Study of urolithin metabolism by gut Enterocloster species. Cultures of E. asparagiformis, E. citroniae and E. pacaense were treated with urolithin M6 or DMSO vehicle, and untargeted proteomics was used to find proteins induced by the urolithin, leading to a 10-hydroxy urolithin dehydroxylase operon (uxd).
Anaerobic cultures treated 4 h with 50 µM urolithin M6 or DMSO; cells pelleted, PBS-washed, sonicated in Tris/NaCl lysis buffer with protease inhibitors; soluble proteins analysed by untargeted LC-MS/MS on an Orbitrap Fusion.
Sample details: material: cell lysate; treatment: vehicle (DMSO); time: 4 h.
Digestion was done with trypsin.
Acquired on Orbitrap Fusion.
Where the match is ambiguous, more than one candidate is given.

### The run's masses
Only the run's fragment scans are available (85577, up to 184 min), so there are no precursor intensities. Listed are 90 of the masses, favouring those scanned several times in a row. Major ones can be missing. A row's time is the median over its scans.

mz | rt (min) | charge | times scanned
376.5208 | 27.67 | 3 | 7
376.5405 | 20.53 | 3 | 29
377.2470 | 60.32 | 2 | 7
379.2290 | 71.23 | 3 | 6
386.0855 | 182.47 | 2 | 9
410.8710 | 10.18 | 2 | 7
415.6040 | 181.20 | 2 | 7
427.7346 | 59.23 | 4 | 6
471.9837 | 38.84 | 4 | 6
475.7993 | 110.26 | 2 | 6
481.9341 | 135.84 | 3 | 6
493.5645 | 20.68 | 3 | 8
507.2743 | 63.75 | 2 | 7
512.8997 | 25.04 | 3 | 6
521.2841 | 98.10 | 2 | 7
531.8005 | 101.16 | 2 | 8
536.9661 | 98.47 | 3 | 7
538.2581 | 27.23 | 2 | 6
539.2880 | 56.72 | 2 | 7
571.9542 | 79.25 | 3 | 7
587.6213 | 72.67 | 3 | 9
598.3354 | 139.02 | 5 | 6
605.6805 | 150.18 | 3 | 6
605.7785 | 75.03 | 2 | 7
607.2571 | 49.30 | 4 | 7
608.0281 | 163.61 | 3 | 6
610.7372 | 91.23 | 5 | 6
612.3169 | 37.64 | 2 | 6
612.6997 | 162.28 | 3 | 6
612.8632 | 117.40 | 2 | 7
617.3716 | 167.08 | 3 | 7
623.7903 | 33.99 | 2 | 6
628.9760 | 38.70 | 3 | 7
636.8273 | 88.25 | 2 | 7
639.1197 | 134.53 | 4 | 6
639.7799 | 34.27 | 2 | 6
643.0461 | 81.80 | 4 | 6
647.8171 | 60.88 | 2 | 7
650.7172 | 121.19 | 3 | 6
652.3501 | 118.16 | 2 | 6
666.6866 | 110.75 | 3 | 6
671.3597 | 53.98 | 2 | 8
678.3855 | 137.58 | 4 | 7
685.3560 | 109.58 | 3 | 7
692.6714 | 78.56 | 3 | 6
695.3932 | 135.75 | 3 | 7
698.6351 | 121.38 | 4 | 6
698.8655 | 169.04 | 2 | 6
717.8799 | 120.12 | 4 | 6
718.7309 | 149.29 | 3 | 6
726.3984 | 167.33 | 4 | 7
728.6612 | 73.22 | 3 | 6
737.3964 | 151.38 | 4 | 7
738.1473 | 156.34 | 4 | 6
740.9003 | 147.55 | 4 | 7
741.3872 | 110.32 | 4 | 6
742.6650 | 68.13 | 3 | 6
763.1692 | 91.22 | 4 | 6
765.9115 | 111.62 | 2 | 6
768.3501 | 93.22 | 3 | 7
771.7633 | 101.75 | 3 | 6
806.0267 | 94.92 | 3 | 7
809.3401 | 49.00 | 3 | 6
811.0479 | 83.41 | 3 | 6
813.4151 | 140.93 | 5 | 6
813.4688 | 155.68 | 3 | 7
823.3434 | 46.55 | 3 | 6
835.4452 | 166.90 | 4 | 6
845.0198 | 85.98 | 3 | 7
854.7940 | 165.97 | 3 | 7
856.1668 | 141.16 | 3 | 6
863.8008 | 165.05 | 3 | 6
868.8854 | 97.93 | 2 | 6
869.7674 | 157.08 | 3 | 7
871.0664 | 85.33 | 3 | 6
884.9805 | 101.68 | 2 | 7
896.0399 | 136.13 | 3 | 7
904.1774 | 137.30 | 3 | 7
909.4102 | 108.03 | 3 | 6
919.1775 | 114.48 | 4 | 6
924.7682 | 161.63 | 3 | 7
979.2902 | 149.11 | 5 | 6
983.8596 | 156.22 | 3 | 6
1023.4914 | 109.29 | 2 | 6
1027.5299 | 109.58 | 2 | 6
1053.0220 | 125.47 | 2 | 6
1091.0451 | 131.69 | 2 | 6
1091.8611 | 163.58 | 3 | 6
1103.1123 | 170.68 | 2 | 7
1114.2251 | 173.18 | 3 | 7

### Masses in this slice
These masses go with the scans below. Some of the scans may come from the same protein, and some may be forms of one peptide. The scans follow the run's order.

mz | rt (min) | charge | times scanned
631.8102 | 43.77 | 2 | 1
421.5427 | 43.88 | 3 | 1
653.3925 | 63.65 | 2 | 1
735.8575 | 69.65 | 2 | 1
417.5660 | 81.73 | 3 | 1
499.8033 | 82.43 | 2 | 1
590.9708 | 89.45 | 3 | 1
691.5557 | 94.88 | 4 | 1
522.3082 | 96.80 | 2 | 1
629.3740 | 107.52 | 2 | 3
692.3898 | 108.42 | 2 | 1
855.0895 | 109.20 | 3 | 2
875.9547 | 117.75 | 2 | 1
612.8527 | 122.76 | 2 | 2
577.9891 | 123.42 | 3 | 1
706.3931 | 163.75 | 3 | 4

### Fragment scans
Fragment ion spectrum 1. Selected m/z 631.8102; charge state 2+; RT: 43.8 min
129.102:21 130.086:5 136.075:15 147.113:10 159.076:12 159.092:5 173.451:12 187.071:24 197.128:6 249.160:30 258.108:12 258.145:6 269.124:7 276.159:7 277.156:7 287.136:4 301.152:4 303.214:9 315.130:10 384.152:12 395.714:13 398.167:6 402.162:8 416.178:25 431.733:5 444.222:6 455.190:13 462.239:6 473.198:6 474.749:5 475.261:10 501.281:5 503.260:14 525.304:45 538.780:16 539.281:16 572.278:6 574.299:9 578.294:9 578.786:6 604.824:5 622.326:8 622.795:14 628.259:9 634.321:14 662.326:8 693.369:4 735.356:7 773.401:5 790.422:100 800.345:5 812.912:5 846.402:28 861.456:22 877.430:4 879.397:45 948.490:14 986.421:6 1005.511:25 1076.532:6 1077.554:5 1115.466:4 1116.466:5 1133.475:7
Shortlist:
  DAAGSAPAFGDRK	0.99
From: Delta-aminolevulinic acid dehydratase (hemB, C0D1U9, [Clostridium] asparagiforme)
Annotation: 147.113 = y1 +K, 303.214 = y2 +R, 475.261 = y4 +GD, 622.326 = y5 +F, 693.369 = y6 +A, 790.422 = y7 +P, 395.714 = y7 2+, 861.456 = y8 +A, 948.490 = y9 +S, 474.749 = y9 2+, 1005.511 = y10 +G, 503.260 = y10 2+, 538.780 = y11 2+ +A, 574.299 = y12 2+ +A, 187.071 = b2 +DA, 258.108 = b3 +A, 315.130 = b4 +G, 402.162 = b5 +S, 473.198 = b6 +A, 129.102 = y1-H2O, 130.086 = y1-NH3, 773.401 = y7-NH3, 384.152 = b5-H2O, 455.190 = b6-H2O, 159.076 = a2, 287.136 = a4, 539.281 = y11 2+ isotope

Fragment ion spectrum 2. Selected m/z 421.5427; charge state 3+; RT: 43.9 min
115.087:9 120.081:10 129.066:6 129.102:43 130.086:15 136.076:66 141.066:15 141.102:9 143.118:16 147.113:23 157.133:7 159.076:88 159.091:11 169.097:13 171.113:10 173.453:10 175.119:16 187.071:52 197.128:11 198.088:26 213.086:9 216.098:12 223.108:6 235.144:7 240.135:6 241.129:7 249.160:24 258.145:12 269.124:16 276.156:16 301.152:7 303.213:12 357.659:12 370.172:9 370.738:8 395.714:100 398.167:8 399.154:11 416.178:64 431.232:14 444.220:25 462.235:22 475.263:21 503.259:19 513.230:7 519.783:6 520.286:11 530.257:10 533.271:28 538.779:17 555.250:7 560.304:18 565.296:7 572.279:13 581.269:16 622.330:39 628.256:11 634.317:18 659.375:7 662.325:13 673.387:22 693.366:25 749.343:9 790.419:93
Same neutral mass as scan 1, in a different charge state and at about the same time. The peaks in common include scan 1's y2, y4, y5, y6, y7, y7 2+, y10 2+ and y11 2+.
Shortlist:
  DAAGSAPAFGDRK	0.99
From: Delta-aminolevulinic acid dehydratase (hemB, C0D1U9, [Clostridium] asparagiforme)
Annotation: 147.113 = y1 +K, 303.213 = y2 +R, 475.263 = y4 +GD, 622.330 = y5 +F, 693.366 = y6 +A, 790.419 = y7 +P, 395.714 = y7 2+, 431.232 = y8 2+ +A, 503.259 = y10 2+ +GS, 538.779 = y11 2+ +A, 187.071 = b2 +DA, 129.102 = y1-H2O, 130.086 = y1-NH3, 565.296 = y12-H2O 2+, 159.076 = a2, 129.066 = int. AG, 141.102 = int. AP-CO, 169.097 = int. AP, 198.088 = int. AGS-H2O, 216.098 = int. AGS, 240.135 = int. APA, 120.081 = imm. F

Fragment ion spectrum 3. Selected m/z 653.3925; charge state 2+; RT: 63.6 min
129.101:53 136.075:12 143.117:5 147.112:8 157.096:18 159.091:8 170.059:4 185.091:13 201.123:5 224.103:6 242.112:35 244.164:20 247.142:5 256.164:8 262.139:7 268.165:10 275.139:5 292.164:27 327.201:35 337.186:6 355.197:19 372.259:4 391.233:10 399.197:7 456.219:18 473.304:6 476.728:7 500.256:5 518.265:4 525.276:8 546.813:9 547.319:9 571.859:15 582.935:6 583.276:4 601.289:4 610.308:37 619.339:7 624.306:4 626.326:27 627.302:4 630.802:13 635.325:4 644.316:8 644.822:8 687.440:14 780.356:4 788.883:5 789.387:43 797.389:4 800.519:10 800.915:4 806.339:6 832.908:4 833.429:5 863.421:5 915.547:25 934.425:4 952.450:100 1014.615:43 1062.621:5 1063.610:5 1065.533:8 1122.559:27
Shortlist: unassigned
Some peaks fit a peptide that may have been co-isolated: SPGIYYGIGHDK, charge 2, m/z 653.83; its peaks: 147.112 = y1, 185.091 = b2, 242.112 = b3, 262.139 = y2, 355.197 = b4, 399.197 = y3, 456.219 = y4, 626.326 = y6, 789.387 = y7, 952.450 = y8, 1065.533 = y9, 1122.559 = y10

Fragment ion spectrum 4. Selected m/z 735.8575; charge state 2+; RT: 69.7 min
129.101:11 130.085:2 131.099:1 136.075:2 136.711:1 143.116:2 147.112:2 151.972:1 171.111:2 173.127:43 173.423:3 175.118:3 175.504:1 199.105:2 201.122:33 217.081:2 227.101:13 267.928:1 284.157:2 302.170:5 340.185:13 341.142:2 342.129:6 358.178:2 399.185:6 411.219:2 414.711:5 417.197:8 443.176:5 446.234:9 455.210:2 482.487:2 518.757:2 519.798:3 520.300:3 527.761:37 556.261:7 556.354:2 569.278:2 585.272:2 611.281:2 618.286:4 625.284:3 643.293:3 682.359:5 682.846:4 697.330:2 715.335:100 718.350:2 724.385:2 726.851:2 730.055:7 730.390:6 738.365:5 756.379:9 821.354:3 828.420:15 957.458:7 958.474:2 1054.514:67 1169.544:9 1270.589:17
Shortlist:
  TVTDPELPGDAAER	0.99
From: D-alanine--D-alanine ligase (ddl, C0D8D3, [Clostridium] asparagiforme)
Annotation: 175.118 = y1 +R, 446.234 = y4 +AAE, 618.286 = y6 +GD, 715.335 = y7 +P, 828.420 = y8 +L, 414.711 = y8 2+, 957.458 = y9 +E, 1054.514 = y10 +P, 527.761 = y10 2+, 1169.544 = y11 +D, 585.272 = y11 2+, 1270.589 = y12 +T, 201.122 = b2 +TV, 302.170 = b3 +T, 417.197 = b4 +D, 643.293 = b6 +PE, 756.379 = b7 +L, 697.330 = y7-H2O, 518.757 = y10-H2O 2+, 284.157 = b3-H2O, 399.185 = b4-H2O, 625.284 = b6-H2O, 738.365 = b7-H2O, 173.127 = a2, 726.851 = p-H2O 2+, 217.081 = int. TD, 227.101 = int. PE, 340.185 = int. PEL, 341.142 = int. PGDA, 342.129 = int. DPE, 443.176 = int. TDPE, 455.210 = int. DPEL

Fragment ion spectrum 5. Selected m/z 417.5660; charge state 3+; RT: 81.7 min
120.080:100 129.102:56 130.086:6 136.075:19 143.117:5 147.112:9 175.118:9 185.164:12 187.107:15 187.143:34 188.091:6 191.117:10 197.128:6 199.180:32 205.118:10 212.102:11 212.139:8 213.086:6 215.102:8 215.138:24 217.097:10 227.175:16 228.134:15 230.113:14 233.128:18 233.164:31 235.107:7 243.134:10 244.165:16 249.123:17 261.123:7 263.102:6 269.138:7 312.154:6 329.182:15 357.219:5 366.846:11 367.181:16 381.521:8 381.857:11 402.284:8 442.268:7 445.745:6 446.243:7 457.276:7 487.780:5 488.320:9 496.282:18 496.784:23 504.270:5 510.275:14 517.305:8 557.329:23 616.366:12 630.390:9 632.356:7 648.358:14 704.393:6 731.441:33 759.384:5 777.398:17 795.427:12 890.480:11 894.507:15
Shortlist: no peptide assigned
Some peaks fit a peptide that may have been co-isolated: FIPYTLDKVR, charge 3, m/z 417.91; its peaks: 175.118 = y1, 402.284 = y3, 517.305 = y4, 630.390 = y5, 731.441 = y6, 894.507 = y7

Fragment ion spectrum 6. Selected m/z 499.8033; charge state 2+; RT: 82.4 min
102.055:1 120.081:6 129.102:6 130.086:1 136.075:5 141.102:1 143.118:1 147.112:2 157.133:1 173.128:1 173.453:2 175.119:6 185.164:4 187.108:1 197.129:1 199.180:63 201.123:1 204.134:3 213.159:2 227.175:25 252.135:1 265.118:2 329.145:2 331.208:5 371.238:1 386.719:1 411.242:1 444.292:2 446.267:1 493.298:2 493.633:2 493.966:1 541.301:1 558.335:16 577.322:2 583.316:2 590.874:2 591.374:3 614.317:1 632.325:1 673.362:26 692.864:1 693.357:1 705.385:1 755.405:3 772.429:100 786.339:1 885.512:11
Shortlist:
  IIVDNLGVR	0.99
From: D-alanine--D-alanine ligase (ddl, C0D8D3, [Clostridium] asparagiforme)
Annotation: 175.119 = y1 +R, 331.208 = y3 +GV, 444.292 = y4 +L, 558.335 = y5 +N, 673.362 = y6 +D, 772.429 = y7 +V, 386.719 = y7 2+, 885.512 = y8 +I, 227.175 = b2 +II, 755.405 = y7-NH3, 199.180 = a2, 185.164 = int. IV-CO, 213.159 = int. IV, 329.145 = int. VDN

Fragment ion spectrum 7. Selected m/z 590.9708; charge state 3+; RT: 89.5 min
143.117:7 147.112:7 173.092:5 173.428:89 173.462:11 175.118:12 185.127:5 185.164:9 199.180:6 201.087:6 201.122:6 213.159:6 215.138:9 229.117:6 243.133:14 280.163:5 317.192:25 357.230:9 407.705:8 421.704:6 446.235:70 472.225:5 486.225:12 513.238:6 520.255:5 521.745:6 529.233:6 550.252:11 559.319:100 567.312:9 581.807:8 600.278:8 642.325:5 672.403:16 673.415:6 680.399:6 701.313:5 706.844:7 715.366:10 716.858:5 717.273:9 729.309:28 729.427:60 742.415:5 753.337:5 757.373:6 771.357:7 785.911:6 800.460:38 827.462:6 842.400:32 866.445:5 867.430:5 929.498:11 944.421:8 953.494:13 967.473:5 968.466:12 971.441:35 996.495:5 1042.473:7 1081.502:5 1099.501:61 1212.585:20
Shortlist:
  AENREELEAGLLEAAR	0.99
From: D-alanine--D-alanine ligase (ddl, C0D8D3, [Clostridium] asparagiforme)
Annotation: 175.118 = y1 +R, 317.192 = y3 +AA, 446.235 = y4 +E, 559.319 = y5 +L, 280.163 = y5 2+, 672.403 = y6 +L, 729.427 = y7 +G, 800.460 = y8 +A, 929.498 = y9 +E, 785.911 = y14 2+, 201.087 = b2 +AE, 600.278 = b5 +NRE, 729.309 = b6 +E, 842.400 = b7 +L, 421.704 = b7 2+, 971.441 = b8 +E, 486.225 = b8 2+, 1042.473 = b9 +A, 521.745 = b9 2+, 1099.501 = b10 +G, 550.252 = b10 2+, 1212.585 = b11 +L, 642.325 = y12-NH3 2+, 173.092 = a2, 215.138 = int. EL-CO, 243.133 = int. EL, 529.233 = int. ENRE

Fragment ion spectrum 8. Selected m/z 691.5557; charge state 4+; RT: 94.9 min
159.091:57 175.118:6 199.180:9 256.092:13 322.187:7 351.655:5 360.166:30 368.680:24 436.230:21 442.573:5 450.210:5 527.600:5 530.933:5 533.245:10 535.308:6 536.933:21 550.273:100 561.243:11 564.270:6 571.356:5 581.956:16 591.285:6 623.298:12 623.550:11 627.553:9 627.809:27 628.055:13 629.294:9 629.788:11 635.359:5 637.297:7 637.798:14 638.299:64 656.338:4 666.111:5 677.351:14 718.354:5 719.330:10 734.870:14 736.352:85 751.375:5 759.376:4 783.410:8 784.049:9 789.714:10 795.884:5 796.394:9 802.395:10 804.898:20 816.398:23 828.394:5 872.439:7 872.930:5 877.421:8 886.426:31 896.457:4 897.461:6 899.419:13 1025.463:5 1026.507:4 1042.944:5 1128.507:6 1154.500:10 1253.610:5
Shortlist: unidentified

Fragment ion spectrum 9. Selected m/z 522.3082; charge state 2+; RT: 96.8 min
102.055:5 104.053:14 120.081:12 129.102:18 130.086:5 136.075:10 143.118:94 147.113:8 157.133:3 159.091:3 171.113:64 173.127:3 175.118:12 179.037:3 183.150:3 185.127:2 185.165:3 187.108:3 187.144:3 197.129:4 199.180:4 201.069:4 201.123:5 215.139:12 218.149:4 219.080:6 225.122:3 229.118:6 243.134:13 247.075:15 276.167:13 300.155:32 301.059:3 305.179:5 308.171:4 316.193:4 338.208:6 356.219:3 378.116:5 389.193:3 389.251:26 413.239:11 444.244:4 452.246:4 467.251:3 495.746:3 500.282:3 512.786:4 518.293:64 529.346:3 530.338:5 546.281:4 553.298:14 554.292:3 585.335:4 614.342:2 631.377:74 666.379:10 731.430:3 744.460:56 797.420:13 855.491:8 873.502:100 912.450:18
Shortlist:
  AVELLEITR	0.99
From: Cof-like hydrolase (CLOSTASPAR_01072, C0CVR9, [Clostridium] asparagiforme)
Annotation: 175.118 = y1 +R, 276.167 = y2 +T, 389.251 = y3 +I, 518.293 = y4 +E, 631.377 = y5 +L, 316.193 = y5 2+, 744.460 = y6 +L, 873.502 = y7 +E, 171.113 = b2 +AV, 300.155 = b3 +E, 413.239 = b4 +L, 500.282 = y4-H2O, 855.491 = y7-H2O, 143.118 = a2, 187.144 = int. IT-CO, 197.129 = int. IT-H2O, 201.123 = int. VE-CO, 215.139 = int. IT, 225.122 = int. EL-H2O, 229.118 = int. VE, 243.134 = int. EL, 338.208 = int. ELL-H2O, 356.219 = int. ELL, 102.055 = imm. E

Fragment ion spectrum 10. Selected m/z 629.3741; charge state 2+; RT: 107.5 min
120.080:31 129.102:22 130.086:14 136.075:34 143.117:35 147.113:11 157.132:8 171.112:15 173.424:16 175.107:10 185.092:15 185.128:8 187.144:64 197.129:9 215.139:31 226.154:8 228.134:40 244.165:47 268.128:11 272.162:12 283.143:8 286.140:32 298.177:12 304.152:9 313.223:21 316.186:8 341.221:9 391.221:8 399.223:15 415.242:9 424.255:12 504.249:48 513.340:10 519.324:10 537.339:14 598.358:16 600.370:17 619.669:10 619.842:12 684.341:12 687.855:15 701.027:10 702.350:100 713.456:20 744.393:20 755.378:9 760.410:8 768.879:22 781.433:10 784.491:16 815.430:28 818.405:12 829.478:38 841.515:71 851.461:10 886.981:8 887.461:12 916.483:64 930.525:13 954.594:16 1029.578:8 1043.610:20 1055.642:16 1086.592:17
Shortlist:
  TTTLGAISGLVPK	0.99
From: ABC transporter ATP-binding protein (WMQ36_19660, A0ABV1DBN4, Enterocloster hominis)
Annotation: 147.113 = y1 +K, 244.165 = y2 +P, 513.340 = y5 +GLV, 600.370 = y6 +S, 713.456 = y7 +I, 784.491 = y8 +A, 841.515 = y9 +G, 954.594 = y10 +L, 1055.642 = y11 +T, 304.152 = b3 +TTT, 129.102 = y1-H2O, 130.086 = y1-NH3, 226.154 = y2-H2O, 519.324 = y11-H2O 2+, 185.092 = b2-H2O, 286.140 = b3-H2O, 399.223 = b4-H2O, 175.107 = a2, 272.162 = int. TLG, 298.177 = int. TTL-H2O, 316.186 = int. TTL

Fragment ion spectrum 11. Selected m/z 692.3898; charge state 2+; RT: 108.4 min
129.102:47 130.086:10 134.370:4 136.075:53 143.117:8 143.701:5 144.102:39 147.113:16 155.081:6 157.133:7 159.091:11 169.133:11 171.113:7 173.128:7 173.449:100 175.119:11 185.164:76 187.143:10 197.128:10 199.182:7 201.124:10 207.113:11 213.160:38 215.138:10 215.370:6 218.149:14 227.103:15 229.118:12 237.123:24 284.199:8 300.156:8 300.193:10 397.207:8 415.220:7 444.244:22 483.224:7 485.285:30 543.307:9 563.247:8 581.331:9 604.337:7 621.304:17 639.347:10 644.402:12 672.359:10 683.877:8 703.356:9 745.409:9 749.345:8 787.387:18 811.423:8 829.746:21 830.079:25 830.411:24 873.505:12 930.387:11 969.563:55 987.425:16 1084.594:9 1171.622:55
Shortlist:
  VLSDPEVAAILEK	0.99
From: TRAP transporter substrate-binding protein (WMQ36_00395, A0ABV1D2U6, Enterocloster hominis)
Annotation: 147.113 = y1 +K, 644.402 = y6, 969.563 = y9 +PEV, 485.285 = y9 2+, 1084.594 = y10 +D, 1171.622 = y11 +S, 213.160 = b2 +VL, 300.193 = b3 +S, 415.220 = b4 +D, 811.423 = b8, 129.102 = y1-H2O, 130.086 = y1-NH3, 397.207 = b4-H2O, 185.164 = a2, 683.877 = p-NH3 2+, 300.156 = int. EVA, 581.331 = int. PEVAAI

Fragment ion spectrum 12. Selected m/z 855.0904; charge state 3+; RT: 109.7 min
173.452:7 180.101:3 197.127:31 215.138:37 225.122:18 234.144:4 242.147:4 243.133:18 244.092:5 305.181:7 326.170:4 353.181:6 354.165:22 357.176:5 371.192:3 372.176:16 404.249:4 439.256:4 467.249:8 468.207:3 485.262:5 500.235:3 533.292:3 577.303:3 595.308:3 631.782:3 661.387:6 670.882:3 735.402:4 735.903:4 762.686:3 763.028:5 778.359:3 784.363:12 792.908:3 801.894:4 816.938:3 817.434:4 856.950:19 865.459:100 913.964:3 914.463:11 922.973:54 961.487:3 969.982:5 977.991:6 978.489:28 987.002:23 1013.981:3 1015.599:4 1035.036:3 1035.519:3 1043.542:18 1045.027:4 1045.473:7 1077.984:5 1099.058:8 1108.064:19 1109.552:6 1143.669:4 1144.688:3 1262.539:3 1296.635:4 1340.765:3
Shortlist: unidentified

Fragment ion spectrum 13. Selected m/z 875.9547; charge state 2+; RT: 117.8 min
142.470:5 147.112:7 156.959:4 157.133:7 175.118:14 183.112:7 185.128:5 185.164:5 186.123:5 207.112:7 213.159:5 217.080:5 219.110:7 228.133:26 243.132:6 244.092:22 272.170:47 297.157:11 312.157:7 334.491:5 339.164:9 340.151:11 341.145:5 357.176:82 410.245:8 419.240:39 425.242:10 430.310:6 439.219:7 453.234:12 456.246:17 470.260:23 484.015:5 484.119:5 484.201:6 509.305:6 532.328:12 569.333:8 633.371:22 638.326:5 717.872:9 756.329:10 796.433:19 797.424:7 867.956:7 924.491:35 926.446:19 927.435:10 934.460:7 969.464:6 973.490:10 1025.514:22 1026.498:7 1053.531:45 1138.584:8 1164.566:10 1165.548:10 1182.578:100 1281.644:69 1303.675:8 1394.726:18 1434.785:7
Shortlist:
  INELVEEQYTLFPR	0.99
From: ABC transporter ATP-binding protein (WMQ36_19660, A0ABV1DBN4, Enterocloster hominis)
Annotation: 175.118 = y1 +R, 272.170 = y2 +P, 419.240 = y3 +F, 532.328 = y4 +L, 633.371 = y5 +T, 796.433 = y6 +Y, 924.491 = y7 +Q, 1053.531 = y8 +E, 1182.578 = y9 +E, 1281.644 = y10 +V, 1394.726 = y11 +L, 228.133 = b2 +IN, 357.176 = b3 +E, 470.260 = b4 +L, 569.333 = b5 +V, 1164.566 = y9-H2O, 1165.548 = y9-NH3, 339.164 = b3-H2O, 340.151 = b3-NH3, 453.234 = b4-NH3, 185.164 = int. LV-CO, 213.159 = int. LV, 243.132 = int. EL, 244.092 = int. NE, 456.246 = int. NELV

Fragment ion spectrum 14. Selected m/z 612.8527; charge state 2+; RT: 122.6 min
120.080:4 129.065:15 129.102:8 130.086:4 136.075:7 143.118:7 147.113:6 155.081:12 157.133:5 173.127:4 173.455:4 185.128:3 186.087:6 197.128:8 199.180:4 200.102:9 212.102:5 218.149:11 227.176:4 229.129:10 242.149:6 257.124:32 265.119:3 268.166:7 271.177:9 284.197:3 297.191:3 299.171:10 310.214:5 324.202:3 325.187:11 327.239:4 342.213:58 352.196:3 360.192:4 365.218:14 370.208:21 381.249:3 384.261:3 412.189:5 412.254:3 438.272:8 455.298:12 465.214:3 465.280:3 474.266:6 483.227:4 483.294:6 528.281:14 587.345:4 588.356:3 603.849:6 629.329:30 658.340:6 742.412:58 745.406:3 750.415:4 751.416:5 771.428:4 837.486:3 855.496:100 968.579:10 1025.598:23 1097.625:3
Shortlist:
  AGAGILLTYFAK	0.99
From: Delta-aminolevulinic acid dehydratase (hemB, C0D1U9, [Clostridium] asparagiforme)
Annotation: 147.113 = y1 +K, 218.149 = y2 +A, 365.218 = y3 +F, 528.281 = y4 +Y, 629.329 = y5 +T, 742.412 = y6 +L, 855.496 = y7 +L, 968.579 = y8 +I, 1025.598 = y9 +G, 129.065 = b2 +AG, 200.102 = b3 +A, 257.124 = b4 +G, 370.208 = b5 +I, 483.294 = b6 +L, 129.102 = y1-H2O, 130.086 = y1-NH3, 837.486 = y7-H2O, 352.196 = b5-H2O, 465.280 = b6-H2O, 229.129 = a4, 342.213 = a5, 455.298 = a6, 603.849 = p-H2O 2+, 186.087 = int. GAG, 199.180 = int. IL-CO, 227.176 = int. IL, 242.149 = int. AGI, 265.119 = int. TY, 284.197 = int. GIL, 299.171 = int. GAGI, 412.189 = int. TYF, 120.080 = imm. F, 136.075 = imm. Y

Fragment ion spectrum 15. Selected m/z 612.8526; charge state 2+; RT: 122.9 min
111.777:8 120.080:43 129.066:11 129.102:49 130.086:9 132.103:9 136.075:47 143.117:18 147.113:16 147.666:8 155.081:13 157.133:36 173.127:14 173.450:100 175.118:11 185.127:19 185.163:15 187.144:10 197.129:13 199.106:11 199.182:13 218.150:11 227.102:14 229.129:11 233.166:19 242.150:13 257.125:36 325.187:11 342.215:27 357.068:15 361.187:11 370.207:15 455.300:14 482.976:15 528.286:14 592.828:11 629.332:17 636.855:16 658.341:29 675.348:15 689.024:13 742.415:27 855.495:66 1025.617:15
The same precursor as scan 14 and at about the same time. Recurring here: that scan's b5, y1, y2, y4, y5, y6, y7 and y9.
Shortlist:
  AGAGILLTYFAK	0.99
From: Delta-aminolevulinic acid dehydratase (hemB, C0D1U9, [Clostridium] asparagiforme)
Annotation: 147.113 = y1 +K, 218.150 = y2 +A, 528.286 = y4 +YF, 629.332 = y5 +T, 742.415 = y6 +L, 855.495 = y7 +L, 1025.617 = y9 +GI, 129.066 = b2 +AG, 257.125 = b4 +AG, 370.207 = b5 +I, 129.102 = y1-H2O, 130.086 = y1-NH3, 229.129 = a4, 342.215 = a5, 242.150 = int. AGI, 120.080 = imm. F, 136.075 = imm. Y

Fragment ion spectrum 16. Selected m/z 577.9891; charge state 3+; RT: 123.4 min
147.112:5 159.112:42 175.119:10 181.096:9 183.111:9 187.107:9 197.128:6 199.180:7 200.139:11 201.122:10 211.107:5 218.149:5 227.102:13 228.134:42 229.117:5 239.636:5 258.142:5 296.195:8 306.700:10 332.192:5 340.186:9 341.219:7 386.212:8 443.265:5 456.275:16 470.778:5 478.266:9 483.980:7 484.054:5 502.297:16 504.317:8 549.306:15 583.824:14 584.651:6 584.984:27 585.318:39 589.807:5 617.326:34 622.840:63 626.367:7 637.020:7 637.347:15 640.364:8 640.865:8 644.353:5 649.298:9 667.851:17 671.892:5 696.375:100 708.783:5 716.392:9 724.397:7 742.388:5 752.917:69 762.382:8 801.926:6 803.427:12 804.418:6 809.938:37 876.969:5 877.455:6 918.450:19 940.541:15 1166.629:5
Shortlist:
  INIFFADIADRAPLR	0.99
From: Cof-like hydrolase (CLOSTASPAR_01072, C0CVR9, [Clostridium] asparagiforme)
Annotation: 175.119 = y1 +R, 306.700 = y5 2+, 456.275 = y8 2+ +IAD, 549.306 = y10 2+ +AD, 622.840 = y11 2+ +F, 696.375 = y12 2+ +F, 752.917 = y13 2+ +I, 809.938 = y14 2+ +N, 228.134 = b2 +IN, 341.219 = b3 +I, 211.107 = b2-NH3, 200.139 = a2, 201.122 = int. DI-CO, 229.117 = int. DI

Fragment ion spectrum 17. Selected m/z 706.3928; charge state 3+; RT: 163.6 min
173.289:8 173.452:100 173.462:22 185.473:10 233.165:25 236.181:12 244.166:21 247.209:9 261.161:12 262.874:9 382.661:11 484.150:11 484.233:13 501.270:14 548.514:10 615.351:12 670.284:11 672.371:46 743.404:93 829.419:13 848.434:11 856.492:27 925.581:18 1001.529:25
Shortlist:
  IFPALTVYENLIAGSLGNPK	0.90
From: ABC transporter ATP-binding protein (WMQ36_19660, A0ABV1DBN4, Enterocloster hominis)
Annotation: 244.166 = y2 +PK, 615.351 = y6, 672.371 = y7 +G, 743.404 = y8 +A, 856.492 = y9 +I, 261.161 = b2 +IF, 233.165 = a2

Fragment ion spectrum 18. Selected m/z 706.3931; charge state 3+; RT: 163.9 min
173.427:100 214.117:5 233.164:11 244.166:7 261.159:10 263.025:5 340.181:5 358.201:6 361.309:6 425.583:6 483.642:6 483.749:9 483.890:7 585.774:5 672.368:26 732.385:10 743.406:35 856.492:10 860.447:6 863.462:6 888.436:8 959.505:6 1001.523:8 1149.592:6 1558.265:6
The same precursor as scan 17 and at about the same time. Recurring here: that scan's b2, y2, y7, y8 and y9.
Shortlist:
  IFPALTVYENLIAGSLGNPK	0.90
From: ABC transporter ATP-binding protein (WMQ36_19660, A0ABV1DBN4, Enterocloster hominis)
Annotation: 244.166 = y2 +PK, 672.368 = y7, 743.406 = y8 +A, 856.492 = y9 +I, 261.159 = b2 +IF, 233.164 = a2

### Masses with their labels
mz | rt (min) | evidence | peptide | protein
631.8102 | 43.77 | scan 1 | DAAGSAPAFGDRK | hemB
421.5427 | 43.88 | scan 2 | DAAGSAPAFGDRK | hemB
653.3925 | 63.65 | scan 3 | unknown | -
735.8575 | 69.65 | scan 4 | TVTDPELPGDAAER | ddl
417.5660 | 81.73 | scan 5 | unknown | -
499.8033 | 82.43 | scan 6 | IIVDNLGVR | ddl
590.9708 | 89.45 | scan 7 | AENREELEAGLLEAAR | ddl
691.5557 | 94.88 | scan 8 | unknown | -
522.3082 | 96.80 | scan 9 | AVELLEITR | Cof-like hydrolase (C0CVR9)
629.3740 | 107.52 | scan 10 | TTTLGAISGLVPK | ABC transporter ATP-binding protein (A0ABV1DBN4)
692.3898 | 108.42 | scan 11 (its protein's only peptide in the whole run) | VLSDPEVAAILEK | TRAP transporter substrate-binding protein (A0ABV1D2U6) (rests on one peptide)
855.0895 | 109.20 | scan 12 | unknown | -
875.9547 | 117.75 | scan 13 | INELVEEQYTLFPR | ABC transporter ATP-binding protein (A0ABV1DBN4)
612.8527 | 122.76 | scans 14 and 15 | AGAGILLTYFAK | hemB
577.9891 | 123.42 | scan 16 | INIFFADIADRAPLR | Cof-like hydrolase (C0CVR9)
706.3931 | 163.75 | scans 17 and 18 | IFPALTVYENLIAGSLGNPK | ABC transporter ATP-binding protein (A0ABV1DBN4)

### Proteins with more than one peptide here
- Scans 1, 2, 14 and 15: 2 peptides of Delta-aminolevulinic acid dehydratase (hemB, C0D1U9, [Clostridium] asparagiforme). These scans cover residues 206-218 and 305-316 of its 328 residues.
- Scans 4, 6 and 7: 3 peptides of D-alanine--D-alanine ligase (ddl, C0D8D3, [Clostridium] asparagiforme). These scans cover residues 141-149, 195-210 and 266-279 of its 353 residues.
- Scans 9 and 16: 2 peptides of Cof-like hydrolase (CLOSTASPAR_01072, C0CVR9, [Clostridium] asparagiforme). These scans cover residues 91-99 and 160-174 of its 274 residues.
- Scans 10, 13, 17 and 18: 3 peptides of ABC transporter ATP-binding protein (WMQ36_19660, A0ABV1DBN4, Enterocloster hominis). These scans cover residues 41-53, 87-106 and 112-125 of its 236 residues.